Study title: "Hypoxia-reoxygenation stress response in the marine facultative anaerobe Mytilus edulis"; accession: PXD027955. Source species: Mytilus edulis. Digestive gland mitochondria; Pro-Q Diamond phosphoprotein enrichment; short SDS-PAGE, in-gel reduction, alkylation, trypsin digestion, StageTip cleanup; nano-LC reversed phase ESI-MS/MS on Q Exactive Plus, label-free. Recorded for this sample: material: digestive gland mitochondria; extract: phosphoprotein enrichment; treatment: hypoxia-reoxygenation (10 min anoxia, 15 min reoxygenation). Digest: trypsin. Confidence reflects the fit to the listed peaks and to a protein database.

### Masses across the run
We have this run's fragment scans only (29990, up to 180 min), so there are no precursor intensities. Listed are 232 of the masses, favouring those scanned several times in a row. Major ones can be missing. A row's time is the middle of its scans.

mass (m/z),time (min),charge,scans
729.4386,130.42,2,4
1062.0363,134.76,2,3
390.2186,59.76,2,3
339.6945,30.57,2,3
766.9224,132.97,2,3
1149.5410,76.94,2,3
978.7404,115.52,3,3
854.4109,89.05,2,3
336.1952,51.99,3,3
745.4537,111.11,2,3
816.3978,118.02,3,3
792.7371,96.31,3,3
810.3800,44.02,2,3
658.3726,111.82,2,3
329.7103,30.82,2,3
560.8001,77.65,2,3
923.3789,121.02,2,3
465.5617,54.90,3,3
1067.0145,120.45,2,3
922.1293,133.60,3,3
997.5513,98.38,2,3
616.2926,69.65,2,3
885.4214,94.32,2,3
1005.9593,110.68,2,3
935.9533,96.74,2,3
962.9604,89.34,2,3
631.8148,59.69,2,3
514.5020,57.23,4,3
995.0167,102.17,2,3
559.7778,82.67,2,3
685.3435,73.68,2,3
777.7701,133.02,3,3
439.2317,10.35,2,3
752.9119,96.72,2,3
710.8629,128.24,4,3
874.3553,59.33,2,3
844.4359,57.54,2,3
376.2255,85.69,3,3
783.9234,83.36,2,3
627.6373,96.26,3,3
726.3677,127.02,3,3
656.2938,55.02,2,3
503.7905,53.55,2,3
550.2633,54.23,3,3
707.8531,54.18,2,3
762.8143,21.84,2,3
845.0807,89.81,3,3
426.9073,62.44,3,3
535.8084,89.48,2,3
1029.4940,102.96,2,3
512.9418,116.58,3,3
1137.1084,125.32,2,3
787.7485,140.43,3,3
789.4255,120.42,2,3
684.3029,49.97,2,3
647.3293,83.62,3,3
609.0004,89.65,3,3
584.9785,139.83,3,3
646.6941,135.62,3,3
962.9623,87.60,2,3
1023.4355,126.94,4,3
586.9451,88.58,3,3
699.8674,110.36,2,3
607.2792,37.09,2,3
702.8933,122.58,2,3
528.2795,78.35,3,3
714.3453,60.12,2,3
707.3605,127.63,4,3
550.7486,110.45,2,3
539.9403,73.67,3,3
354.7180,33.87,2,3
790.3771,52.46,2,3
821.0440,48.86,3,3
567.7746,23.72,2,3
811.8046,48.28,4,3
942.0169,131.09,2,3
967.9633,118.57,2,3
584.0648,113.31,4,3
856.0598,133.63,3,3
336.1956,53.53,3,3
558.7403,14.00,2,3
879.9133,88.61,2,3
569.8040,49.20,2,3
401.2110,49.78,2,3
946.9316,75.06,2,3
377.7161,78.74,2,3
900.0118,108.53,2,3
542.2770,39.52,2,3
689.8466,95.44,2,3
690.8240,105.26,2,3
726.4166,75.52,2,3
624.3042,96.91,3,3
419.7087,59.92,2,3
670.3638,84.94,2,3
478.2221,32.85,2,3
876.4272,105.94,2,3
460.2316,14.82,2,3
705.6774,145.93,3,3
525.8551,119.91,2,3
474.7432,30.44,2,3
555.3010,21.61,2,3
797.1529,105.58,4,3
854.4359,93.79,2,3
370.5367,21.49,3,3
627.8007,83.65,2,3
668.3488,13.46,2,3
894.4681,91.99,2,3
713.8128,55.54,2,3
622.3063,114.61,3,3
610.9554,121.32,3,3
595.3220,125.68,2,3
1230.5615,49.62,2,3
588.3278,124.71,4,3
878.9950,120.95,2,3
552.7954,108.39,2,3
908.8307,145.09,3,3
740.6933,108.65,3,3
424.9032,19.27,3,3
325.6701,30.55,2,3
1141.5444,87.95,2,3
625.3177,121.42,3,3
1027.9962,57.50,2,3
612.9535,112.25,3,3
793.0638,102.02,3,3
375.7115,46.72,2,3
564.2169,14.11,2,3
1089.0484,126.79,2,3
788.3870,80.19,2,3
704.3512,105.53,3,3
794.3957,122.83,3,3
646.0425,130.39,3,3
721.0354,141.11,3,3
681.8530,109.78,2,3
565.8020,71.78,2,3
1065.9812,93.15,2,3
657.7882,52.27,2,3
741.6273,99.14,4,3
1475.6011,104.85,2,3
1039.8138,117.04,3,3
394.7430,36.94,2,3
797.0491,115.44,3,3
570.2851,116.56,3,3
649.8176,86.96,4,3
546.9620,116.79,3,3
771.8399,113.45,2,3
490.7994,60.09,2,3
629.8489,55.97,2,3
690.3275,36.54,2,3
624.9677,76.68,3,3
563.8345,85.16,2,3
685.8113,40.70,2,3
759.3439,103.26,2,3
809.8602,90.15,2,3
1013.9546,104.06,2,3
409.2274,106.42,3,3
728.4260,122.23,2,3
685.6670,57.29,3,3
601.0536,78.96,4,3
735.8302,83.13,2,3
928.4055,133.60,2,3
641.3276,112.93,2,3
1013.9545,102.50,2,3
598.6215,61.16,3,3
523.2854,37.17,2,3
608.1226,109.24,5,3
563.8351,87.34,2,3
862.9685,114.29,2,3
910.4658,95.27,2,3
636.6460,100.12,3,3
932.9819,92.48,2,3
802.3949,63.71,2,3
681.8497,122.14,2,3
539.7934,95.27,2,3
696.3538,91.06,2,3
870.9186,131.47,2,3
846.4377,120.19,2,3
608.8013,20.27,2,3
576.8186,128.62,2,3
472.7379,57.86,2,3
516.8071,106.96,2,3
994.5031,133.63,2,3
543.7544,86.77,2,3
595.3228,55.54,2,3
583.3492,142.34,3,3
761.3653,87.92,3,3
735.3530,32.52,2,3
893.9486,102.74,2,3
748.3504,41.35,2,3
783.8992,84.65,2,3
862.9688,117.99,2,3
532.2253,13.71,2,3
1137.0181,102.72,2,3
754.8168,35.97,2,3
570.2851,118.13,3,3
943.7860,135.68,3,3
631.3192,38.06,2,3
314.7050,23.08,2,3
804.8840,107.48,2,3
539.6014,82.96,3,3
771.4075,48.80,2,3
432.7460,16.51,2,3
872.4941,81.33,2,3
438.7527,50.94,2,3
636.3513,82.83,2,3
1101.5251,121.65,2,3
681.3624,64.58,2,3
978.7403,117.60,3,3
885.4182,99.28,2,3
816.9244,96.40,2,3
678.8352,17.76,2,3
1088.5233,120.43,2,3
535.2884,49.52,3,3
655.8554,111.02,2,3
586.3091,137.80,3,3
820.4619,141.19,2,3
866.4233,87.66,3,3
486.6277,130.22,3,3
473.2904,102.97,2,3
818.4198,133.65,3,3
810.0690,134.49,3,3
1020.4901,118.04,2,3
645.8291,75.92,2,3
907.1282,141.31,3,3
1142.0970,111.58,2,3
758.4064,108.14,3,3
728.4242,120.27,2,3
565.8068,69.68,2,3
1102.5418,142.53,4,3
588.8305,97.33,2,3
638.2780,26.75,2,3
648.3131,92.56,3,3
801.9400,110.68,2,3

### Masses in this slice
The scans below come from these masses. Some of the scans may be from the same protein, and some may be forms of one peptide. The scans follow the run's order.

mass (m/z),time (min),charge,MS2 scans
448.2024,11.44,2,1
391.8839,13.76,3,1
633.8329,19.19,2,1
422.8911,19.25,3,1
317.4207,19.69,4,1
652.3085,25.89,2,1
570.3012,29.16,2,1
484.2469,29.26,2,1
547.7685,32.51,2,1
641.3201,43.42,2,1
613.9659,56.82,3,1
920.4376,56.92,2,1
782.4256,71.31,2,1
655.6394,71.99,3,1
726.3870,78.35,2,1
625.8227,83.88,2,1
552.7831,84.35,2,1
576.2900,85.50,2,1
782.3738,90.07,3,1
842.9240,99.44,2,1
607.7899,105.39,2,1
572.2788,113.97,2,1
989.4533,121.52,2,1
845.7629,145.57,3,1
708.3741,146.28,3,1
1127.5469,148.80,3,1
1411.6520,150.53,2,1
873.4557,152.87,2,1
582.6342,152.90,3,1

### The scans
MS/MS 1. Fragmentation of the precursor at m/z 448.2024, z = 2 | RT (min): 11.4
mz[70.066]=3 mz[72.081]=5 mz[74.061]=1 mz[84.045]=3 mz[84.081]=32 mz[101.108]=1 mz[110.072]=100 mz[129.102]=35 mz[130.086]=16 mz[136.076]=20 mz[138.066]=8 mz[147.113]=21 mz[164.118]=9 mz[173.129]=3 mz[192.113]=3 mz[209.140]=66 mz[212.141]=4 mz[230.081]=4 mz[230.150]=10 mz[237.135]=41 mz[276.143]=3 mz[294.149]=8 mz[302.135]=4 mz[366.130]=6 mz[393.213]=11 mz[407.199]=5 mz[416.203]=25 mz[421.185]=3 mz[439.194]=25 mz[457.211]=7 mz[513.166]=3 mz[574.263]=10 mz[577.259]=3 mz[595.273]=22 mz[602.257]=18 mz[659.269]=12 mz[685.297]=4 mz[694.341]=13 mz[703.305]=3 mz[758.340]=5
Matched peaks:
| m/z | ion |
|---|---|
| 110.072 | immonium H |
| 209.140 | a2 |
| 237.135 | b2 |
| 129.102 | y1-H2O |
| 84.081 | immonium K-NH3 |
| 416.203 | precursor-CH4SO²⁺ |
| 439.194 | b4 |
| 595.273 | y5-CH4SO |
| 147.113 | y1 |
| 136.076 | immonium Y |
| 602.257 | b5 |
| 130.086 | y1-NH3 |
| 694.341 | y6-CH4SO |
| 659.269 | y5 |
| 393.213 | y3-CH4SO |
| 574.263 | a5 |
| 230.150 | y2-CH4SO |
| 294.149 | y2 |
| 457.211 | y3 |
| 366.130 | internal SDY |
| 758.340 | y6 |
| 72.081 | immonium V |
| 685.297 | b6-CH4SO |
| 302.135 | internal VSD |
| 421.185 | b4-H2O |
| 513.166 | internal SDYM(ox) |
| 101.108 | immonium K |
Shortlist:
  HVSDYM(ox)K (99%)
Protein: RP-L5e (MEDL_49987, A0A8S3U208)

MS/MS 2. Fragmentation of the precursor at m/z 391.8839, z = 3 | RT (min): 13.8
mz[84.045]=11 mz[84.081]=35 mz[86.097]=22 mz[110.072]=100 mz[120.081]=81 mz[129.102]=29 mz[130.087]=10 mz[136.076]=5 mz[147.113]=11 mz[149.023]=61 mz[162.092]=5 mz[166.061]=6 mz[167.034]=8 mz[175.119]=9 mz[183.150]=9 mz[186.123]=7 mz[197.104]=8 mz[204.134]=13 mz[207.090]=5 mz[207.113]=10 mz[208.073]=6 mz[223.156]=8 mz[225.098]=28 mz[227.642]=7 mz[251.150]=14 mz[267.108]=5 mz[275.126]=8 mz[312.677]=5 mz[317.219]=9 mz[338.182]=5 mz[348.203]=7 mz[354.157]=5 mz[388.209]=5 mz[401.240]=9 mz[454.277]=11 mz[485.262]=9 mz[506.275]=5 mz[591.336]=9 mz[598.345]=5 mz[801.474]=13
Matched peaks:
| m/z | ion |
|---|---|
| 110.072 | immonium H |
| 120.081 | immonium F |
| 84.081 | immonium K-NH3 |
| 129.102 | y1-H2O |
| 225.098 | internal SH |
| 86.097 | immonium L/I |
| 251.150 | internal LH |
| 204.134 | y2 |
| 801.474 | y7 |
| 454.277 | y4 |
| 147.113 | y1 |
| 207.113 | a2 |
| 130.087 | y1-NH3 |
| 485.262 | b8²⁺ |
| 591.336 | y5 |
| 317.219 | y3 |
| 401.240 | y7²⁺ |
| 275.126 | internal HH |
| 223.156 | internal LH-CO |
| 197.104 | internal SH-CO |
| 348.203 | internal HPL |
| 227.642 | y4²⁺ |
| 186.123 | y2-H2O |
| 354.157 | b3-H2O |
| 207.090 | internal SH-H2O |
| 598.345 | internal PLHHL |
| 388.209 | internal LHH |
Shortlist:
  FSHPLHHLGK as its M+1 isotope (99%)
Protein: Thioredoxin domain-containing protein (MEDL_37520, A0A8S3T177)

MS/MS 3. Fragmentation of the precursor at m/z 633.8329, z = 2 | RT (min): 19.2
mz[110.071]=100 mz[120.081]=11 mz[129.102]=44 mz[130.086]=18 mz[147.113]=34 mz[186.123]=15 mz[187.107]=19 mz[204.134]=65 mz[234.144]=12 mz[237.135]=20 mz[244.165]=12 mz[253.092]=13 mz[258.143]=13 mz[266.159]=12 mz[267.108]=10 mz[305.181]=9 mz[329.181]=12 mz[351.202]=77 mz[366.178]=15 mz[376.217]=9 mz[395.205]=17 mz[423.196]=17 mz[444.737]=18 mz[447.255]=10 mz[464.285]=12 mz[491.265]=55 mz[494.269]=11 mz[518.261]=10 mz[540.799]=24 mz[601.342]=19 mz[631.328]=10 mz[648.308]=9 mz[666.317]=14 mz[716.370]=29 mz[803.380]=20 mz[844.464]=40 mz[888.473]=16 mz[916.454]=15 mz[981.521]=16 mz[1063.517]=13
Matched peaks:
| m/z | ion |
|---|---|
| 110.071 | immonium H |
| 351.202 | y3 |
| 204.134 | y2 |
| 491.265 | y8²⁺ |
| 129.102 | y1-H2O |
| 844.464 | y7 |
| 147.113 | y1 |
| 716.370 | y6 |
| 540.799 | y9²⁺ |
| 237.135 | internal VH |
| 803.380 | b7 |
| 601.342 | y5 |
| 187.107 | y2-NH3 |
| 130.086 | y1-NH3 |
| 423.196 | b4 |
| 395.205 | a4 |
| 981.521 | y8 |
| 366.178 | internal DHI |
| 186.123 | y2-H2O |
| 916.454 | b8 |
| 666.317 | b6 |
| 253.092 | internal DH |
| 258.143 | a3 |
| 266.159 | internal HK |
| 464.285 | y4 |
| 120.081 | immonium F |
| 494.269 | internal KDHI |
| 447.255 | y4-NH3 |
| 648.308 | b6-H2O |
Shortlist:
  ADVHKDHIFGK (99%)
Protein: RP-L5e (MEDL_49987, A0A8S3U208)

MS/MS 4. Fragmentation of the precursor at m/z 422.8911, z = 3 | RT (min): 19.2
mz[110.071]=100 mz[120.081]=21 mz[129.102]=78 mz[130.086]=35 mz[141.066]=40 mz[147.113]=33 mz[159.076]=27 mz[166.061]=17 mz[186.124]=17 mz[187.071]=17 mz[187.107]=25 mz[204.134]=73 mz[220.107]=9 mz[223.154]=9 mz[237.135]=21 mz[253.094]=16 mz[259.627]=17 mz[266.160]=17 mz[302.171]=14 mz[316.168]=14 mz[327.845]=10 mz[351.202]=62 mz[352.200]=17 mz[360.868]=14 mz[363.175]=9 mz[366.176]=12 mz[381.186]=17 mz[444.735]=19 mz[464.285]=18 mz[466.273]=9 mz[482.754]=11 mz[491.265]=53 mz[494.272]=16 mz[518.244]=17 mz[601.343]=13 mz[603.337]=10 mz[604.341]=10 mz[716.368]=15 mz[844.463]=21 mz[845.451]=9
Same neutral mass as scan 3, in a different charge state and at about the same time. Shared peaks include scan 3's y1, y2, y3, y4, y5, y6, y7 and y8²⁺.
Matched peaks:
| m/z | ion |
|---|---|
| 110.071 | immonium H |
| 129.102 | y1-H2O |
| 204.134 | y2 |
| 351.202 | y3 |
| 491.265 | y8²⁺ |
| 130.086 | y1-NH3 |
| 147.113 | y1 |
| 159.076 | a2 |
| 187.107 | y2-NH3 |
| 844.463 | y7 |
| 120.081 | immonium F |
| 237.135 | internal VH |
| 464.285 | y4 |
| 186.124 | y2-H2O |
| 381.186 | internal HKD |
| 518.244 | internal HKDH |
| 266.160 | internal HK |
| 187.071 | b2 |
| 494.272 | internal KDHI |
| 253.094 | internal DH |
| 716.368 | y6 |
| 360.868 | y9³⁺ |
| 601.343 | y5 |
| 366.176 | internal DHI |
| 482.754 | y8-NH3²⁺ |
| 327.845 | y8³⁺ |
Shortlist:
  ADVHKDHIFGK (99%)
Protein: RP-L5e (MEDL_49987, A0A8S3U208)

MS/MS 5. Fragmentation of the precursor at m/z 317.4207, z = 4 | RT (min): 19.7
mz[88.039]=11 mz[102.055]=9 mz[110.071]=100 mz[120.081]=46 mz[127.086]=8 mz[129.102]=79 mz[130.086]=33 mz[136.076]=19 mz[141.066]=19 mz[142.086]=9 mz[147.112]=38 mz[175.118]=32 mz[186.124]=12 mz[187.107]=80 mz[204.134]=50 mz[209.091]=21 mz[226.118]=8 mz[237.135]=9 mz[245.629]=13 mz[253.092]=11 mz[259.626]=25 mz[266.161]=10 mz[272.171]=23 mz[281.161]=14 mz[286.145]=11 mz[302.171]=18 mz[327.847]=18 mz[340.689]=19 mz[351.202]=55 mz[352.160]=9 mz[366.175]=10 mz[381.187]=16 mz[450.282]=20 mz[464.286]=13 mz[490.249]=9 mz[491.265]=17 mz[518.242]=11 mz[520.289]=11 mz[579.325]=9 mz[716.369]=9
Same neutral mass as scan 4, at another charge and at about the same time. Shared peaks include that scan's y1, y2, y3, y4, y6, y8²⁺ and y8³⁺.
Matched peaks:
| m/z | ion |
|---|---|
| 110.071 | immonium H |
| 187.107 | y2-NH3 |
| 129.102 | y1-H2O |
| 351.202 | y3 |
| 204.134 | y2 |
| 120.081 | immonium F |
| 147.112 | y1 |
| 130.086 | y1-NH3 |
| 327.847 | y8³⁺ |
| 491.265 | y8²⁺ |
| 381.187 | internal HKD |
| 464.286 | y4 |
| 186.124 | y2-H2O |
| 518.242 | internal HKDH |
| 253.092 | internal DH |
| 88.039 | immonium D |
| 266.161 | internal HK |
| 366.175 | internal DHI |
| 716.369 | y6 |
| 352.160 | internal DVH |
| 237.135 | internal VH |
Shortlist:
  ADVHKDHIFGK (99%)
Protein: RP-L5e (MEDL_49987, A0A8S3U208)

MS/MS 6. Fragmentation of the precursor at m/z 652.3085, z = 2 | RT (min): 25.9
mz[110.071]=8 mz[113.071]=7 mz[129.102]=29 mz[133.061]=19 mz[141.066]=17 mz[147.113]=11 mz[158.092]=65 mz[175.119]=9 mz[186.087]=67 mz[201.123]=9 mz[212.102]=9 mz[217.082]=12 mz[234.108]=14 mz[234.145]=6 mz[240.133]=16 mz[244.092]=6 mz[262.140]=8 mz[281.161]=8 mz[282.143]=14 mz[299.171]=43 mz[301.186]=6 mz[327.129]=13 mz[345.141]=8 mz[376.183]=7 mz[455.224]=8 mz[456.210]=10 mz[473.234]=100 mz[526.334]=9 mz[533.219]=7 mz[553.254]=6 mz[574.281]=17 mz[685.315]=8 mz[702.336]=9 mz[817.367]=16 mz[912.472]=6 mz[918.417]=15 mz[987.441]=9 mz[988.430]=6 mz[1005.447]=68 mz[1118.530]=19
Matched peaks:
| m/z | ion |
|---|---|
| 473.234 | y4 |
| 1005.447 | y9 |
| 186.087 | b2 |
| 158.092 | a2 |
| 299.171 | b3 |
| 129.102 | y1-H2O |
| 1118.530 | y10 |
| 574.281 | y5 |
| 817.367 | y7 |
| 918.417 | y8 |
| 282.143 | b3-NH3 |
| 327.129 | internal PND |
| 217.082 | internal TD |
| 147.113 | y1 |
| 456.210 | y4-NH3 |
| 212.102 | internal PN |
| 201.123 | internal IS |
| 987.441 | y9-H2O |
| 702.336 | y6 |
| 262.140 | y2 |
| 685.315 | y6-NH3 |
| 455.224 | y4-H2O |
| 345.141 | internal TDQ |
| 281.161 | b3-H2O |
| 376.183 | y3 |
| 244.092 | internal DQ |
Shortlist:
  NAISTDQTPNDK (99%)
Protein: Ras-related protein Rab-14 (MEDL_35115, A0A8S3SYA7)

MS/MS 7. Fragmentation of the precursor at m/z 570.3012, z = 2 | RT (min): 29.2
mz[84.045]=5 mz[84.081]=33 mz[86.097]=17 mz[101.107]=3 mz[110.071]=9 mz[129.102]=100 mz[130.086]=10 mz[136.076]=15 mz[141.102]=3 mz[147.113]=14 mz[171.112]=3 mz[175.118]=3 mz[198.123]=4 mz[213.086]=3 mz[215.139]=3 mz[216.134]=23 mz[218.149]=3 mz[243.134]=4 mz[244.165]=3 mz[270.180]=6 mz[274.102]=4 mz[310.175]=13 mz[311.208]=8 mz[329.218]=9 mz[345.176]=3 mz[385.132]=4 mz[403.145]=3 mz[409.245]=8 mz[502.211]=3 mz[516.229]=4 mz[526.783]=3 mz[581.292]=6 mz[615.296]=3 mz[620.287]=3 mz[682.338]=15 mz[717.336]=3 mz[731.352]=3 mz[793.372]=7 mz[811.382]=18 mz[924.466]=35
Matched peaks:
| m/z | ion |
|---|---|
| 129.102 | y1-H2O |
| 924.466 | y8 |
| 84.081 | immonium K-NH3 |
| 216.134 | b2 |
| 811.382 | y7 |
| 86.097 | immonium L/I |
| 682.338 | y6 |
| 136.076 | immonium Y |
| 147.113 | y1 |
| 310.175 | y2 |
| 130.086 | y1-NH3 |
| 329.218 | b3 |
| 409.245 | y3 |
| 311.208 | b3-H2O |
| 793.372 | y7-H2O |
| 581.292 | y5 |
| 84.045 | immonium E-H2O |
| 198.123 | b2-H2O |
| 274.102 | internal TGD |
| 243.134 | internal LE |
| 731.352 | b7 |
| 101.107 | immonium K |
| 526.783 | y9²⁺ |
| 403.145 | internal ETGD |
| 215.139 | internal LE-CO |
Shortlist:
  SKLETGDVYK (99%)
Protein: SWAP70 (MEDL_50662, A0A8S3U3N0)

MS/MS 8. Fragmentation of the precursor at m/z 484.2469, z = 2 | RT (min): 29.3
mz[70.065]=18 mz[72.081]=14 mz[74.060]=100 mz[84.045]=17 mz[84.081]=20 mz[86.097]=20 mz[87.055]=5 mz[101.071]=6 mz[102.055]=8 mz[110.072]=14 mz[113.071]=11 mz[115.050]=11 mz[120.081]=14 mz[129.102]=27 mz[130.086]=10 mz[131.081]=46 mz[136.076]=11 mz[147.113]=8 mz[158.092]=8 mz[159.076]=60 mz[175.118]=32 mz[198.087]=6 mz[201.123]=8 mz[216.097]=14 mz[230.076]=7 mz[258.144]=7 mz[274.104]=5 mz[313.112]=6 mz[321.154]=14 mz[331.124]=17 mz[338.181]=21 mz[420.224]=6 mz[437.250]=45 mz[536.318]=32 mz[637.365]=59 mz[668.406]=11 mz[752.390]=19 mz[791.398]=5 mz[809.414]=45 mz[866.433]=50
Matched peaks:
| m/z | ion |
|---|---|
| 74.060 | a1 |
| 159.076 | b2 |
| 637.365 | y5 |
| 866.433 | y8 |
| 131.081 | a2 |
| 809.414 | y7 |
| 437.250 | y3 |
| 175.118 | y1 |
| 536.318 | y4 |
| 338.181 | y2 |
| 752.390 | y6 |
| 331.124 | b4 |
| 321.154 | y2-NH3 |
| 216.097 | b3 |
| 72.081 | immonium V |
| 136.076 | immonium Y |
| 115.050 | internal GG |
| 158.092 | y1-NH3 |
| 201.123 | internal TV |
| 230.076 | internal GGD |
| 198.087 | b3-H2O |
| 420.224 | y3-NH3 |
| 313.112 | b4-H2O |
| 87.055 | internal GG-CO |
| 791.398 | y7-H2O |
| 274.104 | internal GDT |
Shortlist:
  TGGDTVVYR (99%)
Protein: Thioredoxin domain-containing protein (MEDL_37520, A0A8S3T177)

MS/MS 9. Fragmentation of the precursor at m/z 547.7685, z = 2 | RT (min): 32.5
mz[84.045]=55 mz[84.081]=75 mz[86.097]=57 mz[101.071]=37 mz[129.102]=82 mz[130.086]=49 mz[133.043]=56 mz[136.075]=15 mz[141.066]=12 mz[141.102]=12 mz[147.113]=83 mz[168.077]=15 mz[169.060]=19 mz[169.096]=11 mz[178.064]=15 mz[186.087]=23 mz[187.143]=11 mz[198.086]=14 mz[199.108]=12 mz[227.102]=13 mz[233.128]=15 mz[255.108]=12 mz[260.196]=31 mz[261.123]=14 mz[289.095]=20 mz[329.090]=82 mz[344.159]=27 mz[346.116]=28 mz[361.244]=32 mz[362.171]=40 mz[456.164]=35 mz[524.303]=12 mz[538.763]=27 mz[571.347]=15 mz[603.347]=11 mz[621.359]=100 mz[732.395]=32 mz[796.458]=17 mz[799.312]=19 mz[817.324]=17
Matched peaks:
| m/z | ion |
|---|---|
| 621.359 | y5 |
| 147.113 | y1 |
| 129.102 | y1-H2O |
| 329.090 | b3-NH3 |
| 84.081 | immonium K-NH3 |
| 86.097 | immonium L/I |
| 133.043 | immonium C(cam) |
| 84.045 | immonium Q-NH3 |
| 130.086 | y1-NH3 |
| 362.171 | internal PYT |
| 101.071 | a1 |
| 456.164 | b4-H2O |
| 361.244 | y3 |
| 732.395 | y6-NH3 |
| 260.196 | y2 |
| 346.116 | b3 |
| 344.159 | internal PYT-H2O |
| 538.763 | precursor-H2O²⁺ |
| 186.087 | b2 |
| 289.095 | internal C(cam)Q |
| 169.060 | b2-NH3 |
| 817.324 | b7-H2O |
| 136.075 | immonium Y |
| 168.077 | b2-H2O |
| 233.128 | internal PY-CO |
| 261.123 | internal PY |
| 524.303 | y4 |
| 603.347 | y5-H2O |
Shortlist:
  QGC(cam)QPYTIK (99%)
Protein: Cathepsin B-like cysteine proteinase (MEDL_62727, A0A8S3UY23)

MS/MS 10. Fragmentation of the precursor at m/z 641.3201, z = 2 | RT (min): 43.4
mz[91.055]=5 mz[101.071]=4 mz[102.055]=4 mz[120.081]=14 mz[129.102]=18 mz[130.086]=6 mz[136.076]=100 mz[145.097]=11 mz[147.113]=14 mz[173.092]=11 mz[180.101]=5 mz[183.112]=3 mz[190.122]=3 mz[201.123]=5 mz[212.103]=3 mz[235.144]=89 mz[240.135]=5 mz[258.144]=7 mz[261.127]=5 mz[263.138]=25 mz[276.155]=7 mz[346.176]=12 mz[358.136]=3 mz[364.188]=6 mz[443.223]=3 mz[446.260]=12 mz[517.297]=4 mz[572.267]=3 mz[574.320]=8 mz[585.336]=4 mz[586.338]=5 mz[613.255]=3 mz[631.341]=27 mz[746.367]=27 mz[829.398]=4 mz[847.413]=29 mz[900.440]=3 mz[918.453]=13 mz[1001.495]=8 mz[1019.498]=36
Matched peaks:
| m/z | ion |
|---|---|
| 136.076 | immonium Y |
| 235.144 | a2 |
| 1019.498 | y11 |
| 847.413 | y9 |
| 746.367 | y8 |
| 631.341 | y7 |
| 263.138 | b2 |
| 129.102 | y1-H2O |
| 147.113 | y1 |
| 918.453 | y10 |
| 446.260 | y4 |
| 346.176 | b3-H2O |
| 145.097 | internal TA-CO |
| 173.092 | internal TA |
| 1001.495 | y11-H2O |
| 574.320 | y6 |
| 276.155 | y2 |
| 258.144 | y2-H2O |
| 364.188 | b3 |
| 130.086 | y1-NH3 |
| 201.123 | internal VT |
| 102.055 | immonium E |
| 829.398 | y9-H2O |
| 517.297 | y5 |
| 900.440 | y10-H2O |
| 183.112 | internal VT-H2O |
Shortlist:
  YVTATN(deam)GGAGIEK (99%)
Protein: SWAP70 (MEDL_50662, A0A8S3U3N0)

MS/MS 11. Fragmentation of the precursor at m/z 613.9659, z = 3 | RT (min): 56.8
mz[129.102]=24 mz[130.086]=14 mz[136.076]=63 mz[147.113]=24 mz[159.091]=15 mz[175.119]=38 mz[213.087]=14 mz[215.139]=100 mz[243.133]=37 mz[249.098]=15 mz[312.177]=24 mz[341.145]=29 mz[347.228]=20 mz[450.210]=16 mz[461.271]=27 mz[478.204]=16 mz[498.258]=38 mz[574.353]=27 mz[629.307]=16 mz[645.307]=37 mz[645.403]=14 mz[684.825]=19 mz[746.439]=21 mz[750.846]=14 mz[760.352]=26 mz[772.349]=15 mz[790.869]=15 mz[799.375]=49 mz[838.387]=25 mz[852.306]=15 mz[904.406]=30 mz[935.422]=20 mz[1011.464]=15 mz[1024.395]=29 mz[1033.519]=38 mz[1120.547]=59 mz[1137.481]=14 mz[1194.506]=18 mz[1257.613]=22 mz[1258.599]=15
Matched peaks:
| m/z | ion |
|---|---|
| 215.139 | a2 |
| 1120.547 | y11 |
| 799.375 | y15²⁺ |
| 1033.519 | y10 |
| 243.133 | b2 |
| 341.145 | internal PDQ |
| 574.353 | y5 |
| 461.271 | y4 |
| 838.387 | b16-H2O²⁺ |
| 129.102 | y1-H2O |
| 147.113 | y1 |
| 1257.613 | y12 |
| 746.439 | y7 |
| 347.228 | y3 |
| 684.825 | y13-NH3²⁺ |
| 478.204 | internal PDQH |
| 629.307 | y12²⁺ |
| 790.869 | y15-NH3²⁺ |
| 130.086 | y1-NH3 |
| 213.087 | internal PD |
| 750.846 | y14²⁺ |
Shortlist:
  IEPDQHSGDDTALNSIK (90%)
Protein: Vitelline membrane outer layer protein 1 (MEDL_54373, A0A8S3U8P9)

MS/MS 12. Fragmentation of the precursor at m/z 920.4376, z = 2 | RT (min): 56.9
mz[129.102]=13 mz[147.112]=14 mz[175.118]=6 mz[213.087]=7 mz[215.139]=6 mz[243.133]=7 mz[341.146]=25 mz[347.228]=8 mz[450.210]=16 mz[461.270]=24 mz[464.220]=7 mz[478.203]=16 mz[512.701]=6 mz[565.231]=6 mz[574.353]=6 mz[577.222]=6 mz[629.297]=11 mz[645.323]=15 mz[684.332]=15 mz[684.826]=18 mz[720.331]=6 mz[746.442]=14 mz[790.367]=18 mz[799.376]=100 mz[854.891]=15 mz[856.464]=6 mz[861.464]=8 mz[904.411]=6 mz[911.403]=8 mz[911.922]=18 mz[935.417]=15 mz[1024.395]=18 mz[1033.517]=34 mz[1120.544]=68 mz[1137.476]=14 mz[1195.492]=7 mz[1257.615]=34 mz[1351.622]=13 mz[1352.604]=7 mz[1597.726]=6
The same neutral mass as scan 11, at another charge and at about the same time. Recurring here: that scan's y4, y5, y7, y10, y11, y12, y12²⁺ and y15²⁺.
Matched peaks:
| m/z | ion |
|---|---|
| 799.376 | y15²⁺ |
| 1120.544 | y11 |
| 1033.517 | y10 |
| 1257.615 | y12 |
| 341.146 | internal PDQ |
| 461.270 | y4 |
| 684.826 | y13-NH3²⁺ |
| 790.367 | y15-H2O²⁺ |
| 911.922 | precursor-NH3²⁺ |
| 478.203 | internal PDQH |
| 854.891 | y16-H2O²⁺ |
| 684.332 | y13-H2O²⁺ |
| 746.442 | y7 |
| 147.112 | y1 |
| 129.102 | y1-H2O |
| 629.297 | y12²⁺ |
| 347.228 | y3 |
| 861.464 | y8 |
| 213.087 | internal PD |
| 1195.492 | b11 |
| 243.133 | b2 |
| 574.353 | y5 |
| 1597.726 | y15 |
| 565.231 | internal PDQHS |
| 215.139 | a2 |
| 720.331 | b6 |
Shortlist:
  IEPDQHSGDDTALNSIK (99%)
Protein: Vitelline membrane outer layer protein 1 (MEDL_54373, A0A8S3U8P9)

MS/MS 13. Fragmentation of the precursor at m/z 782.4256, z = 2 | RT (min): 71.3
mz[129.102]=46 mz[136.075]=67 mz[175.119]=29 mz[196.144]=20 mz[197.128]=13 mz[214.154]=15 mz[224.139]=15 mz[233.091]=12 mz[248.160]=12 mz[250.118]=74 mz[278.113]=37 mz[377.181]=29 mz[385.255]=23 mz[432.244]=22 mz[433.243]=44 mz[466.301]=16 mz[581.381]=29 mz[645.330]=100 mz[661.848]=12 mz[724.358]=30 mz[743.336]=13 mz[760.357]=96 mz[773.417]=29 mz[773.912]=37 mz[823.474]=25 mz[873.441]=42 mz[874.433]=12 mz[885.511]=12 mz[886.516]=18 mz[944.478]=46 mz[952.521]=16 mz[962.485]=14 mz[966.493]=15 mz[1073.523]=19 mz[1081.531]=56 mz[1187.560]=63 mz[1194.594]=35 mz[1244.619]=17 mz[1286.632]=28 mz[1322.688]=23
Matched peaks:
| m/z | ion |
|---|---|
| 136.075 | immonium Y |
| 129.102 | y1-H2O |
| 433.243 | y4 |
| 773.912 | precursor-NH3²⁺ |
| 1194.594 | y10 |
| 724.358 | y6 |
| 773.417 | precursor-H2O²⁺ |
| 1322.688 | y11 |
| 466.301 | b4-NH3 |
| 214.154 | a2 |
| 966.493 | y8 |
| 224.139 | b2-H2O |
| 248.160 | y2 |
| 661.848 | y11²⁺ |
Shortlist:
  QLKLDEIYQGQTK (99%)
Protein: RP-L5e (MEDL_49987, A0A8S3U208)

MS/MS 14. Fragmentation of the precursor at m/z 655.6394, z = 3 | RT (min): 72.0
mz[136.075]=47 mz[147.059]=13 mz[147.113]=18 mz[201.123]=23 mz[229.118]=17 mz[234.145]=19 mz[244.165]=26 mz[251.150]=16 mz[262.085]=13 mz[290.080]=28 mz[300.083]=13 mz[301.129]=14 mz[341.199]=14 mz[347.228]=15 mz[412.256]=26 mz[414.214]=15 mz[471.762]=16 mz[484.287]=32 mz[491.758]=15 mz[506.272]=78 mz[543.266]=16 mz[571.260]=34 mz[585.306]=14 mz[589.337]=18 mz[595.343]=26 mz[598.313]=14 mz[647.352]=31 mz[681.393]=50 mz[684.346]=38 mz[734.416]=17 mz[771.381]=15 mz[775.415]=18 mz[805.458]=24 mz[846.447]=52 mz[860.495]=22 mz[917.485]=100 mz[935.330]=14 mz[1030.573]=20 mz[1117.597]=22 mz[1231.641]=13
Matched peaks:
| m/z | ion |
|---|---|
| 917.485 | y8 |
| 846.447 | y7 |
| 136.075 | immonium Y |
| 484.287 | y4 |
| 647.352 | y5 |
| 290.080 | internal DC(pam) |
| 201.123 | a2 |
| 1117.597 | y10 |
| 1030.573 | y9 |
| 234.145 | y2 |
| 775.415 | y6 |
| 147.113 | y1 |
| 229.118 | b2 |
| 251.150 | internal HI |
| 414.214 | internal YHI |
| 347.228 | y3 |
| 301.129 | internal YH |
| 1231.641 | y11 |
| 262.085 | internal DC(pam)-CO |
Shortlist:
  IDC(pam)DSENSIAAQYHISK (70%)
Protein: Thioredoxin domain-containing protein (MEDL_37520, A0A8S3T177), if the peptide is right

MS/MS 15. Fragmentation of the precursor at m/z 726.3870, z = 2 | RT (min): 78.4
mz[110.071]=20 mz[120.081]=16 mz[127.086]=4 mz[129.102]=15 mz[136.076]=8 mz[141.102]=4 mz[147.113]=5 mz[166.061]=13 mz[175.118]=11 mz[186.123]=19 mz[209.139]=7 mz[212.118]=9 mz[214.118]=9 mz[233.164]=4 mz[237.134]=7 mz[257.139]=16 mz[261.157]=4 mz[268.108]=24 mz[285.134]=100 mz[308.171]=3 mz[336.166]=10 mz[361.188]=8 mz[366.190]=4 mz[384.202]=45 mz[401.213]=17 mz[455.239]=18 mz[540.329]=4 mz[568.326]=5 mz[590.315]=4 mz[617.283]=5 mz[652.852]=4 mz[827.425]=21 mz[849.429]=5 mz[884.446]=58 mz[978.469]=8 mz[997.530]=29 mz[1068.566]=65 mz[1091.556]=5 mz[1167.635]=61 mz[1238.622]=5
Matched peaks:
| m/z | ion |
|---|---|
| 285.134 | b2 |
| 1068.566 | y10 |
| 1167.635 | y11 |
| 884.446 | y8 |
| 384.202 | b3 |
| 997.530 | y9 |
| 827.425 | y7 |
| 110.071 | immonium H |
| 455.239 | b4 |
| 401.213 | y3 |
| 120.081 | immonium F |
| 257.139 | a2 |
| 175.118 | y1 |
| 237.134 | internal HV |
| 209.139 | internal HV-CO |
| 568.326 | b5 |
| 617.283 | y5 |
| 366.190 | b3-H2O |
| 540.329 | a5 |
| 652.852 | y12²⁺ |
| 308.171 | internal HVA |
Shortlist:
  FHVAIGPISEPER (99%)
Protein: Thioredoxin domain-containing protein (MEDL_37520, A0A8S3T177)

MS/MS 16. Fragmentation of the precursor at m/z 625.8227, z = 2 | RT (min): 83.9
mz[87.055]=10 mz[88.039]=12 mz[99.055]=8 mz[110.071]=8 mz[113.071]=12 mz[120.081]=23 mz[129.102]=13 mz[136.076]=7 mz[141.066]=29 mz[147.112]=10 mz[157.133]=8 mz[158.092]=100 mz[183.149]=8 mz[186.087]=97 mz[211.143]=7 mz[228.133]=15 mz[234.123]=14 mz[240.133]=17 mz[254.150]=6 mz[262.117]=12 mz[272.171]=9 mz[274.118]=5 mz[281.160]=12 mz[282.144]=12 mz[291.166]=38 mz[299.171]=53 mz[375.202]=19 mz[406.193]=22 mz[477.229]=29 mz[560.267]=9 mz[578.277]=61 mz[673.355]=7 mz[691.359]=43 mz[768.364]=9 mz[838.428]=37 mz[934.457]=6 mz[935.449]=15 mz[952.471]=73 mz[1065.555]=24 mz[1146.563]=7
Matched peaks:
| m/z | ion |
|---|---|
| 158.092 | a2 |
| 186.087 | b2 |
| 952.471 | y9 |
| 578.277 | y6 |
| 299.171 | b3 |
| 691.359 | y7 |
| 291.166 | y3 |
| 838.428 | y8 |
| 477.229 | y5 |
| 1065.555 | y10 |
| 120.081 | immonium F |
| 406.193 | y4 |
| 375.202 | internal INF |
| 228.133 | internal IN |
| 935.449 | y9-NH3 |
| 234.123 | internal NF-CO |
| 129.102 | y1-H2O |
| 262.117 | internal NF |
| 88.039 | immonium D |
| 282.144 | b3-NH3 |
| 281.160 | b3-H2O |
| 147.112 | y1 |
| 87.055 | a1 |
| 560.267 | y6-H2O |
| 934.457 | y9-H2O |
Shortlist:
  NAINFLTADGSK (99%)
Protein: Thioredoxin domain-containing protein (MEDL_37520, A0A8S3T177)

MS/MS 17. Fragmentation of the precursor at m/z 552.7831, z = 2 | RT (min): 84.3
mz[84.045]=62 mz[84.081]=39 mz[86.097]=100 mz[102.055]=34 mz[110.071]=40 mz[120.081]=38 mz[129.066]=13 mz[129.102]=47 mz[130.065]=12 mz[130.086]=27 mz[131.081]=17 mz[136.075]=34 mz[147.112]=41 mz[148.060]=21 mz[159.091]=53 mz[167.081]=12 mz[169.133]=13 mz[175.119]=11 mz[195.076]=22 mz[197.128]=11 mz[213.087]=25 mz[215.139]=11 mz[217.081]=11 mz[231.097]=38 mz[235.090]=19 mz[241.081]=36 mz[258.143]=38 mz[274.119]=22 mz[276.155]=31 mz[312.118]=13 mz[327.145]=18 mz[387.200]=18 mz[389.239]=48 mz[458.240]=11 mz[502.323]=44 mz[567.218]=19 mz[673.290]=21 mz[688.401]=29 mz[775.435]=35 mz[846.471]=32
Matched peaks:
| m/z | ion |
|---|---|
| 86.097 | immonium L/I |
| 84.045 | immonium E-H2O |
| 159.091 | immonium W |
| 389.239 | y3 |
| 129.102 | y1-H2O |
| 502.323 | y4 |
| 147.112 | y1 |
| 84.081 | immonium K-NH3 |
| 231.097 | a2 |
| 258.143 | y2-H2O |
| 241.081 | b2-H2O |
| 775.435 | y6 |
| 102.055 | a1 |
| 846.471 | y7 |
| 276.155 | y2 |
| 688.401 | y5 |
| 130.086 | y1-NH3 |
| 274.119 | internal SW |
| 387.200 | internal SWL |
| 312.118 | b3-H2O |
| 458.240 | internal ASWL |
Shortlist:
  EEASWLLEK (99%)
Protein: SWAP70 (MEDL_50662, A0A8S3U3N0)

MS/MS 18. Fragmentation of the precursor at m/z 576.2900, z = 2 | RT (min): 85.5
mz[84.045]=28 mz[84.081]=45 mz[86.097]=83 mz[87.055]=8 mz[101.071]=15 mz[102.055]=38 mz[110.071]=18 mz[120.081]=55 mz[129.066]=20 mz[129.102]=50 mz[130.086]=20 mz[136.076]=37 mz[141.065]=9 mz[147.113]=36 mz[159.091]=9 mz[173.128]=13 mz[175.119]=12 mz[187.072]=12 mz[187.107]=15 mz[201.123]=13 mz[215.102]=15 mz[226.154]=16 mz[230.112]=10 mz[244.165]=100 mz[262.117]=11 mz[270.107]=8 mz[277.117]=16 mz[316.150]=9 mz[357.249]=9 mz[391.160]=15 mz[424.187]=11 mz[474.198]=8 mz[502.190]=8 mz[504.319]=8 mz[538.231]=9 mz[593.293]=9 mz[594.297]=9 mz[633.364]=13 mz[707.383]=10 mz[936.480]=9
Matched peaks:
| m/z | ion |
|---|---|
| 244.165 | y2 |
| 86.097 | immonium L/I |
| 120.081 | immonium F |
| 129.102 | y1-H2O |
| 84.081 | immonium K-NH3 |
| 102.055 | immonium E |
| 147.113 | y1 |
| 84.045 | immonium E-H2O |
| 130.086 | y1-NH3 |
| 129.066 | b2 |
| 277.117 | internal FE |
| 226.154 | y2-H2O |
| 101.071 | a2 |
| 391.160 | internal ENF |
| 633.364 | y5 |
| 187.072 | internal GE |
| 424.187 | internal FEF |
| 262.117 | internal NF |
| 230.112 | a3 |
| 538.231 | internal NFEF |
| 357.249 | y3 |
| 504.319 | y4 |
| 87.055 | immonium N |
| 502.190 | b5-NH3 |
Shortlist:
  AGENFEFIPK (99%)
Protein: Cathepsin B-like cysteine proteinase (MEDL_62727, A0A8S3UY23)

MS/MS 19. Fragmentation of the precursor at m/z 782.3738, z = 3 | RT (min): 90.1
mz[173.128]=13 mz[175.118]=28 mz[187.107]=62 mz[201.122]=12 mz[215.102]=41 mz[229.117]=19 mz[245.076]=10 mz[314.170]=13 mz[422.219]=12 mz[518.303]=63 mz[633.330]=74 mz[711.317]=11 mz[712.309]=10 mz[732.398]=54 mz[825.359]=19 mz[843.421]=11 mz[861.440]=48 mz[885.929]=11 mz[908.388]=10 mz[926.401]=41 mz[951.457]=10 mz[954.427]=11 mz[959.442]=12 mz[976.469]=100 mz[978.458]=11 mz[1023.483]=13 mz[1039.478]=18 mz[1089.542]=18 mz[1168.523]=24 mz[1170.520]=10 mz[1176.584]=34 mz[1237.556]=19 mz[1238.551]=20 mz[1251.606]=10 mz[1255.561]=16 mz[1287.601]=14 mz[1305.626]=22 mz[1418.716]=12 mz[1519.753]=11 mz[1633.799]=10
Matched peaks:
| m/z | ion |
|---|---|
| 976.469 | y8 |
| 633.330 | y5 |
| 518.303 | y4 |
| 187.107 | a2 |
| 732.398 | y6 |
| 861.440 | y7 |
| 215.102 | b2 |
| 926.401 | b8 |
| 1176.584 | y10 |
| 175.118 | y1 |
| 1168.523 | b10 |
| 1305.626 | y11 |
| 1238.551 | b11-H2O 13C |
| 825.359 | b7 |
| 1237.556 | b11-H2O |
| 229.117 | internal VE |
| 1039.478 | b9 |
| 1089.542 | y9 |
| 1255.561 | b11 |
| 1287.601 | y11-H2O |
| 173.128 | internal SL-CO |
| 314.170 | b3 |
| 1418.716 | y12 |
| 959.442 | y8-NH3 |
| 422.219 | y7-H2O²⁺ |
| 201.122 | internal SL |
| 885.929 | y15²⁺ |
| 711.317 | b6 |
| 843.421 | y7-H2O |
| 1519.753 | y13 |
| 908.388 | b8-H2O |
| 951.457 | y16²⁺ |
| 1633.799 | y14 |
| 245.076 | internal DE |
Shortlist:
  DVVEMHNTLESLDEVDTNKR as its M+1 isotope (99%)
Protein: Thioredoxin domain-containing protein (MEDL_37520, A0A8S3T177)

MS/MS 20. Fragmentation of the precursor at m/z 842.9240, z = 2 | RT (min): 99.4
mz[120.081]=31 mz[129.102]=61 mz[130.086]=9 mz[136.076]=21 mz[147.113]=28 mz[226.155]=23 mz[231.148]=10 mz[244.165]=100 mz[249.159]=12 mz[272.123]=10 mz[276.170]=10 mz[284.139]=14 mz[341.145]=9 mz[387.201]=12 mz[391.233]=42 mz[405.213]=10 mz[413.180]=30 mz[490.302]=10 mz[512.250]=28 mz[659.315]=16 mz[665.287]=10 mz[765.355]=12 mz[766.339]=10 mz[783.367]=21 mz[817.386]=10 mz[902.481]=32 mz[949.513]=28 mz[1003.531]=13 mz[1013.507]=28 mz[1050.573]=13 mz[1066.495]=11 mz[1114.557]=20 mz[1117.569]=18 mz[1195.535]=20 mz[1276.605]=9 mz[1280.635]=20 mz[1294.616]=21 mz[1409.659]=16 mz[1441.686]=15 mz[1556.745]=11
Matched peaks:
| m/z | ion |
|---|---|
| 244.165 | y2 |
| 129.102 | y1-H2O |
| 391.233 | y3 |
| 902.481 | y7 |
| 120.081 | immonium F |
| 413.180 | internal PWE |
| 512.250 | internal PWEV |
| 147.113 | y1 |
| 226.155 | y2-H2O |
| 136.076 | immonium Y |
| 1294.616 | b10 |
| 783.367 | b6 |
| 1280.635 | y10 |
| 1195.535 | b9 |
| 1117.569 | y9 |
| 659.315 | internal PWEVF |
| 1409.659 | y11 |
| 1441.686 | b11 |
| 284.139 | internal PW |
| 1003.531 | y8 |
| 387.201 | b3-H2O |
| 765.355 | b6-H2O |
| 1066.495 | b8 |
| 1556.745 | y12 |
| 490.302 | y4 |
| 405.213 | b3 |
| 276.170 | b2 |
| 665.287 | b5-NH3 |
| 766.339 | b6-NH3 |
| 1276.605 | b10-H2O |
| 130.086 | y1-NH3 |
Shortlist:
  KFEYNTPWEVFPK (99%)
Protein: NADH dehydrogenase [ubiquinone] iron-sulfur protein 3, mitochondrial (MEDL_313, A0A8S3PMQ7)

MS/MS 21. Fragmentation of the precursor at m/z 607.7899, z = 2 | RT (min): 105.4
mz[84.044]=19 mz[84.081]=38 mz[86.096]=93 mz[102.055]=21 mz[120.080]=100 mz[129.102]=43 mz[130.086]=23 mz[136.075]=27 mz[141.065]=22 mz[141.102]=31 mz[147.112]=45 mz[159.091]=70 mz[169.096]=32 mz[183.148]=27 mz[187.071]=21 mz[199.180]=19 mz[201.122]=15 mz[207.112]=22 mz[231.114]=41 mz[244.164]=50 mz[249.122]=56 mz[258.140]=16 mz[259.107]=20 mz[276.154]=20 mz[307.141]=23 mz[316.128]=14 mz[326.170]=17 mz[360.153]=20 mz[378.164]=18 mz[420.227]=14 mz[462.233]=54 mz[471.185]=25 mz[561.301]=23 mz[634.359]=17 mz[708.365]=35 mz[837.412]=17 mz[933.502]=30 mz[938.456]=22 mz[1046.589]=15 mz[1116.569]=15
Matched peaks:
| m/z | ion |
|---|---|
| 120.080 | immonium F |
| 159.091 | immonium W |
| 249.122 | a2 |
| 462.233 | y3 |
| 147.112 | y1 |
| 129.102 | y1-H2O |
| 84.081 | immonium K-NH3 |
| 708.365 | y5 |
| 561.301 | y4 |
| 130.086 | y1-NH3 |
| 938.456 | y7 |
| 102.055 | a1 |
| 276.154 | y2 |
| 259.107 | b2-H2O |
| 360.153 | b3-H2O |
| 84.044 | immonium E-H2O |
| 378.164 | b3 |
| 837.412 | y6 |
| 258.140 | y2-H2O |
| 316.128 | internal WE |
Shortlist:
  EFTEFVWEK (99%)
Protein: SWAP70 (MEDL_50662, A0A8S3U3N0)

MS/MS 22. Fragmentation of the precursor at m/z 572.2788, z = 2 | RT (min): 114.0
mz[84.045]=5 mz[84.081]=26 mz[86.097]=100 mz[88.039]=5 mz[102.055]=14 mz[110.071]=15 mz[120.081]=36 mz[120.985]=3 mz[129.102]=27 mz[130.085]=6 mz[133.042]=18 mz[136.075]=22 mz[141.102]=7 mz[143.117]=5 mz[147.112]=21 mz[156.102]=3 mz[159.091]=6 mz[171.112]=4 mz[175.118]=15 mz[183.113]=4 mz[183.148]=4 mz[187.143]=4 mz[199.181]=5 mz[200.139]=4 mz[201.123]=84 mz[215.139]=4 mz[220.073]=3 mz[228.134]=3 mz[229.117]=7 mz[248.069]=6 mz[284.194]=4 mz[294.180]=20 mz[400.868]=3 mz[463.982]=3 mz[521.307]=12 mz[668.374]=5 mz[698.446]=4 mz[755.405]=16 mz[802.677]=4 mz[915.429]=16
Matched peaks:
| m/z | ion |
|---|---|
| 86.097 | immonium L/I |
| 201.123 | a2 |
| 120.081 | immonium F |
| 129.102 | y1-H2O |
| 84.081 | immonium K-NH3 |
| 147.112 | y1 |
| 294.180 | y2 |
| 133.042 | immonium C(cam) |
| 755.405 | y7 |
| 915.429 | y8 |
| 521.307 | y5 |
| 229.117 | b2 |
| 248.069 | internal C(cam)S |
| 130.085 | y1-NH3 |
| 143.117 | internal GI-CO |
| 668.374 | y6 |
| 88.039 | a1 |
| 171.112 | internal GI |
| 228.134 | internal GGI |
| 220.073 | internal C(cam)S-CO |
Shortlist:
  DIC(cam)SFGGIFK (98%)
Protein: NRF1 (MEDL_37452, A0A8S3SWV9)

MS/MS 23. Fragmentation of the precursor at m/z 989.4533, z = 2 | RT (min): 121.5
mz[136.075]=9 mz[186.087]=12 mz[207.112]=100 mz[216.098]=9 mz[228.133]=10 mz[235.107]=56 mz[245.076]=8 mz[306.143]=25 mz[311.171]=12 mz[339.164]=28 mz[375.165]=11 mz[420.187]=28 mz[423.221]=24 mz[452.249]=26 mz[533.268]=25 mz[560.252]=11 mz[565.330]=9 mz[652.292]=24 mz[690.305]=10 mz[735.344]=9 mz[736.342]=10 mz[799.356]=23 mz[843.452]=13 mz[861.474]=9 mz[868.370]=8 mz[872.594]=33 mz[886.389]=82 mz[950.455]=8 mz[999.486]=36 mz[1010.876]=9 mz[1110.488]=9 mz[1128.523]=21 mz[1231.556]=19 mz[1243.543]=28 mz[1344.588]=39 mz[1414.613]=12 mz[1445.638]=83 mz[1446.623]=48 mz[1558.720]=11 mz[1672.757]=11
Matched peaks:
| m/z | ion |
|---|---|
| 207.112 | a2 |
| 1445.638 | y12 |
| 886.389 | y7 |
| 235.107 | b2 |
| 1344.588 | y11 |
| 420.187 | b4 |
| 1243.543 | y10 |
| 533.268 | b5 |
| 306.143 | b3 |
| 652.292 | y5 |
| 423.221 | y3 |
| 799.356 | y6 |
| 1128.523 | y9 |
| 186.087 | internal AN |
| 1672.757 | y14 |
| 1558.720 | y13 |
| 228.133 | internal NI |
| 245.076 | internal DE |
| 868.370 | y7-H2O |
Shortlist:
  SFANITTDEISFNDFEK (99%)
Protein: a variant or close relative of SWAP70 (MEDL_50662, A0A8S3U3N0)

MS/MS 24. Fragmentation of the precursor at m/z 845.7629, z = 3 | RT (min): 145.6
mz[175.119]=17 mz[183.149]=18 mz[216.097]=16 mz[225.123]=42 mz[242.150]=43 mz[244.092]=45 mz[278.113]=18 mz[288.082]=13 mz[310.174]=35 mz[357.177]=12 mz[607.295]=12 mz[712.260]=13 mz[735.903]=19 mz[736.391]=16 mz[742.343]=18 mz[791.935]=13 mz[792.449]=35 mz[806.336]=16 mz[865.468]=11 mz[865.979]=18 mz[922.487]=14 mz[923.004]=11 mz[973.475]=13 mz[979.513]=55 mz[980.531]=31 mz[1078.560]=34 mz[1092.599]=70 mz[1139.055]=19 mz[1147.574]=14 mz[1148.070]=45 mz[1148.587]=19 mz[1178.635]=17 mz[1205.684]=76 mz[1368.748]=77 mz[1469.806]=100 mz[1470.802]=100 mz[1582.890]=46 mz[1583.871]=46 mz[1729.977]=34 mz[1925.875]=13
Matched peaks:
| m/z | ion |
|---|---|
| 1470.802 | y12 13C |
| 1469.806 | y12 |
| 1368.748 | y11 |
| 1205.684 | y10 |
| 1092.599 | y9 |
| 979.513 | y8 |
| 1582.890 | y13 |
| 244.092 | internal QD |
| 242.150 | b2 |
| 225.123 | b2-NH3 |
| 310.174 | y2 |
| 1729.977 | y14 |
| 1139.055 | y19-NH3²⁺ |
| 278.113 | internal YN |
| 806.336 | b7 |
| 216.097 | internal QD-CO |
| 736.391 | y6 |
| 922.487 | y15²⁺ |
| 1147.574 | y19²⁺ |
| 791.935 | y13²⁺ |
| 288.082 | internal DGD |
| 357.177 | b3 |
| 865.468 | y14²⁺ |
Shortlist:
  LQDGDYNFLTYLISRPELSYK (99%)
Protein: CYP49A (MEDL_9926, A0A8S3QHD5)

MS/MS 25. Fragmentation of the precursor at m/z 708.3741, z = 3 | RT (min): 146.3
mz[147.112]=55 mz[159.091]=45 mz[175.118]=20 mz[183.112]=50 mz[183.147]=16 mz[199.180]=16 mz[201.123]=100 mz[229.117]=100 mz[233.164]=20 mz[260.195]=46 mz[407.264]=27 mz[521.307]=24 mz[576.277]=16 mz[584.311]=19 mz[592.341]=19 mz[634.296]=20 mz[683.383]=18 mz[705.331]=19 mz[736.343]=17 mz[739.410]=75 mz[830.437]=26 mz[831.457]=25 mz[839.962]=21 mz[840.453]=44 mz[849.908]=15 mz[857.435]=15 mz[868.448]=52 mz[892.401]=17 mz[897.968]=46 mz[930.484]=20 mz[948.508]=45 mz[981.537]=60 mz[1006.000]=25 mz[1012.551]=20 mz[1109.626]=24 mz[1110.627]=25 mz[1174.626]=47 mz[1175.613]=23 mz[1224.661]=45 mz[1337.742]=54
Matched peaks:
| m/z | ion |
|---|---|
| 201.123 | a2 |
| 229.117 | b2 |
| 739.410 | y6 |
| 981.537 | y8 |
| 147.112 | y1 |
| 1337.742 | y11 |
| 868.448 | y7 |
| 260.195 | y2 |
| 1224.661 | y10 |
| 840.453 | y15²⁺ |
| 407.264 | y3 |
| 1110.627 | y9 13C |
| 521.307 | y4 |
| 1109.626 | y9 |
| 592.341 | y5 |
Shortlist:
  IDTNGN(deam)GLLDKLEFANFLK (60%)
  IDTN(deam)GNGLLDKLEFANFLK (30%)
Protein: SWAP70 (MEDL_50662, A0A8S3U3N0)

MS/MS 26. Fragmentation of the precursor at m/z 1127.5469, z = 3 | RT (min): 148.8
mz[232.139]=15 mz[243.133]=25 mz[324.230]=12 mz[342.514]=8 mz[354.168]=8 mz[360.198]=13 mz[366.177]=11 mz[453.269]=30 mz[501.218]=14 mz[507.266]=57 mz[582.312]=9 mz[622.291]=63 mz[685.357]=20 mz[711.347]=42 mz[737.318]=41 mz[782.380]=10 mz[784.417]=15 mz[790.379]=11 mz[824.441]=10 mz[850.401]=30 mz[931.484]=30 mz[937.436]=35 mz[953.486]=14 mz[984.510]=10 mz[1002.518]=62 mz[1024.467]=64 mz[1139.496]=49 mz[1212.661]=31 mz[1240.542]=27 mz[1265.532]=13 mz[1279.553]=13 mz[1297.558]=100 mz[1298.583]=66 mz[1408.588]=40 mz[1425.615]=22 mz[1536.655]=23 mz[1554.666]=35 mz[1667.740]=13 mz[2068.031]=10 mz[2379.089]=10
Matched peaks:
| m/z | ion |
|---|---|
| 1297.558 | y12 |
| 1298.583 | y23²⁺ |
| 1024.467 | y9 |
| 622.291 | y5 |
| 1002.518 | b11 |
| 507.266 | y4 |
| 1139.496 | y10 |
| 737.318 | y6 |
| 1408.588 | y13-NH3 |
| 937.436 | y8 |
| 1554.666 | y14 |
| 1212.661 | b13 |
| 850.401 | y7 |
| 931.484 | b10 |
| 453.269 | internal PILE |
| 1240.542 | y11 |
| 243.133 | internal LE |
| 1536.655 | y14-H2O |
| 1425.615 | y13 |
| 685.357 | b8 |
| 232.139 | y2 |
| 784.417 | b9 |
| 501.218 | internal LEEE |
| 1667.740 | y15 |
| 360.198 | y3 |
| 1279.553 | y12-H2O |
| 324.230 | internal PIL |
| 984.510 | b11-H2O |
| 582.312 | internal PILEE |
Shortlist:
  LVAGSGAEVFAPILEEEIEQGTDSSLDDFQGR as its M+1 isotope (99%)
Protein: SWAP70 (MEDL_50662, A0A8S3U3N0)

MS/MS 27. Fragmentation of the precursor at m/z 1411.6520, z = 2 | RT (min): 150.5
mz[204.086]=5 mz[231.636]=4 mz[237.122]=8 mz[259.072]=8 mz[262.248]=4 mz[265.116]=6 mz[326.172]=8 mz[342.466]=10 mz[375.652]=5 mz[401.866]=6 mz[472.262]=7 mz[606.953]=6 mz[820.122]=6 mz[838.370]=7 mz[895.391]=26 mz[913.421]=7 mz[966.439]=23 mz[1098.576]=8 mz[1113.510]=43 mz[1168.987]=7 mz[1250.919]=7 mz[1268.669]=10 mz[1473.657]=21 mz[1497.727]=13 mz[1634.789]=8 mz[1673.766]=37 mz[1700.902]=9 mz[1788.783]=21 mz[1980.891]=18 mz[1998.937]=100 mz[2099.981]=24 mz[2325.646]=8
Matched peaks:
| m/z | ion |
|---|---|
| 1998.937 | y17 |
| 1113.510 | y9 |
| 1673.766 | y14 |
| 895.391 | y7 |
| 2099.981 | y18 |
| 966.439 | y8 |
| 1473.657 | y12 |
| 1788.783 | y15 |
| 1980.891 | y17-H2O |
| 326.172 | internal PID |
| 237.122 | a2 |
| 838.370 | y6 |
| 265.116 | b2 |
Shortlist:
  TYTDELTPIDSLC(pam)SVFAGANWYER (40%)
Protein: NADH dehydrogenase [ubiquinone] iron-sulfur protein 3, mitochondrial (MEDL_313, A0A8S3PMQ7), if the peptide is right

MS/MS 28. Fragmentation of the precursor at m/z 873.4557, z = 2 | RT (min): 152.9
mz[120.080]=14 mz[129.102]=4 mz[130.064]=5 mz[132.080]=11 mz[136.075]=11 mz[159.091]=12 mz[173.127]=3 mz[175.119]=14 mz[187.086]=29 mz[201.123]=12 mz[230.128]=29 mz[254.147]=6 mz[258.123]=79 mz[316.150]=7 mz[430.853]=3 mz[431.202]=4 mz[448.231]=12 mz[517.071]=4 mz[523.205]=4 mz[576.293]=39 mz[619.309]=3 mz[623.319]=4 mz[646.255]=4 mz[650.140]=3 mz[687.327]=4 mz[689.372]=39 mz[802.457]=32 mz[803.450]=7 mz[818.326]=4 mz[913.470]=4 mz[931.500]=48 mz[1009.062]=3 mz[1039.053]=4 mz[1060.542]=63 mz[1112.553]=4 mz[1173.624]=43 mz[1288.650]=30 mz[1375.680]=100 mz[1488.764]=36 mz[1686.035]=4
Matched peaks:
| m/z | ion |
|---|---|
| 1375.680 | y11 |
| 258.123 | b2 |
| 1060.542 | y8 |
| 931.500 | y7 |
| 1173.624 | y9 |
| 689.372 | y5 |
| 576.293 | y4 |
| 1488.764 | y12 |
| 802.457 | y6 |
| 1288.650 | y10 |
| 230.128 | a2 |
| 175.119 | y1 |
| 448.231 | y3 |
| 201.123 | internal LS |
| 159.091 | immonium W |
| 316.150 | internal LSD |
| 431.202 | y3-NH3 |
| 173.127 | internal LS-CO |
Shortlist:
  AWLSDLEEIIQC(cam)LR (90%)
Protein: SWAP70 (MEDL_50662, A0A8S3U3N0)

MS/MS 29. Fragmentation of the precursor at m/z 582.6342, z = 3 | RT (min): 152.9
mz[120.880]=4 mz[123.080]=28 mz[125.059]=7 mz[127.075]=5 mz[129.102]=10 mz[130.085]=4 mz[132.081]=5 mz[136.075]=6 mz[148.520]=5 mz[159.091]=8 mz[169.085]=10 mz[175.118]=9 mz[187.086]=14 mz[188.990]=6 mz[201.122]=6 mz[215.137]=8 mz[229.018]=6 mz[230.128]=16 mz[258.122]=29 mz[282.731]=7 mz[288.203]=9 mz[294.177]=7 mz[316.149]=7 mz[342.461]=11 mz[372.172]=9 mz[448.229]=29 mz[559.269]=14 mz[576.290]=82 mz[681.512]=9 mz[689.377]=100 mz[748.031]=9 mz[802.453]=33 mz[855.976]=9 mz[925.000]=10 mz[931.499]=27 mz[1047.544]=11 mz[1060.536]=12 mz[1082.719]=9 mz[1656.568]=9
Same neutral mass as scan 28, at another charge and at about the same time. Recurring here: that scan's b2, y1, y3, y4, y5, y6, y7 and y8.
Matched peaks:
| m/z | ion |
|---|---|
| 689.377 | y5 |
| 576.290 | y4 |
| 802.453 | y6 |
| 448.229 | y3 |
| 258.122 | b2 |
| 931.499 | y7 |
| 230.128 | a2 |
| 559.269 | y4-NH3 |
| 1060.536 | y8 |
| 175.118 | y1 |
| 372.172 | internal LEE |
| 288.203 | y2 |
| 159.091 | immonium W |
| 316.149 | internal LSD |
| 201.122 | internal LS |
Shortlist:
  AWLSDLEEIIQC(cam)LR (99%)
Protein: SWAP70 (MEDL_50662, A0A8S3U3N0)

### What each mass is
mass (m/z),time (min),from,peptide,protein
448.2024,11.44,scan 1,HVSDYM(ox)K,RP-L5e (A0A8S3U208)
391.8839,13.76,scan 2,FSHPLHHLGK as its M+1 isotope,Thioredoxin domain-containing protein (A0A8S3T177)
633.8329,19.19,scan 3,ADVHKDHIFGK,RP-L5e (A0A8S3U208)
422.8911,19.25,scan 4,ADVHKDHIFGK,RP-L5e (A0A8S3U208)
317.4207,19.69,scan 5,ADVHKDHIFGK,RP-L5e (A0A8S3U208)
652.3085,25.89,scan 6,NAISTDQTPNDK,Ras-related protein Rab-14 (A0A8S3SYA7)
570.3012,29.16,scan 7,SKLETGDVYK,SWAP70 (A0A8S3U3N0)
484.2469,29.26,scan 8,TGGDTVVYR,Thioredoxin domain-containing protein (A0A8S3T177)
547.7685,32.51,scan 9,QGC(cam)QPYTIK,Cathepsin B-like cysteine proteinase (A0A8S3UY23)
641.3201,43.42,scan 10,YVTATN(deam)GGAGIEK,SWAP70 (A0A8S3U3N0)
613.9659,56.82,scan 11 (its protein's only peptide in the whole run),IEPDQHSGDDTALNSIK,Vitelline membrane outer layer protein 1 (A0A8S3U8P9) (rests on one peptide)
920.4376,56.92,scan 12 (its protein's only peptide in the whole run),IEPDQHSGDDTALNSIK,Vitelline membrane outer layer protein 1 (A0A8S3U8P9) (rests on one peptide)
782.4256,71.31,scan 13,QLKLDEIYQGQTK,RP-L5e (A0A8S3U208)
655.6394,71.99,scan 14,IDC(pam)DSENSIAAQYHISK (uncertain),"Thioredoxin domain-containing protein (A0A8S3T177), if the peptide is right"
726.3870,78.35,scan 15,FHVAIGPISEPER,Thioredoxin domain-containing protein (A0A8S3T177)
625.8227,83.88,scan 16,NAINFLTADGSK,Thioredoxin domain-containing protein (A0A8S3T177)
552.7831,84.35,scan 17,EEASWLLEK,SWAP70 (A0A8S3U3N0)
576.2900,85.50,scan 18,AGENFEFIPK,Cathepsin B-like cysteine proteinase (A0A8S3UY23)
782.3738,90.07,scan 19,DVVEMHNTLESLDEVDTNKR as its M+1 isotope,Thioredoxin domain-containing protein (A0A8S3T177)
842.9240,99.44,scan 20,KFEYNTPWEVFPK,"NADH dehydrogenase [ubiquinone] iron-sulfur protein 3, mitochondrial (A0A8S3PMQ7)"
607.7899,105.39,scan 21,EFTEFVWEK,SWAP70 (A0A8S3U3N0)
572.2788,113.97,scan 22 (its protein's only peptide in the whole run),DIC(cam)SFGGIFK,NRF1 (A0A8S3SWV9) (rests on one peptide)
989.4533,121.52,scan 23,SFANITTDEISFNDFEK,a variant or close relative of SWAP70 (A0A8S3U3N0)
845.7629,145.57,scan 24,LQDGDYNFLTYLISRPELSYK,CYP49A (A0A8S3QHD5)
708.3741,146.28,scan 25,IDTNGN(deam)GLLDKLEFANFLK (uncertain),SWAP70 (A0A8S3U3N0)
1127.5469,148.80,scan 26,LVAGSGAEVFAPILEEEIEQGTDSSLDDFQGR as its M+1 isotope,SWAP70 (A0A8S3U3N0)
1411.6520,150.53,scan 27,TYTDELTPIDSLC(pam)SVFAGANWYER (only a guess),"NADH dehydrogenase [ubiquinone] iron-sulfur protein 3, mitochondrial (A0A8S3PMQ7), if the peptide is right"
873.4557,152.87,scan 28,AWLSDLEEIIQC(cam)LR,SWAP70 (A0A8S3U3N0)
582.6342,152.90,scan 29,AWLSDLEEIIQC(cam)LR,SWAP70 (A0A8S3U3N0)

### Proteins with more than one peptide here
- Scans 1, 3, 4, 5 and 13: 3 peptides of RP-L5e (MEDL_49987, A0A8S3U208). These scans cover residues 16-28 and 94-111 of its 339 residues.
- Scans 2, 8, 15, 16 and 19: 5 peptides of Thioredoxin domain-containing protein (MEDL_37520, A0A8S3T177). These scans cover residues 141-160, 210-231 and 312-333 of its 447 residues. Scan 14 may belong here too.
- Scans 7, 10, 17, 21, 23, 25, 26, 28 and 29: 8 peptides of SWAP70 (MEDL_50662, A0A8S3U3N0) or of its close relatives.
- Scans 9 and 18: 2 peptides of Cathepsin B-like cysteine proteinase (MEDL_62727, A0A8S3UY23). These scans cover residues 8-17 and 146-154 of its 265 residues.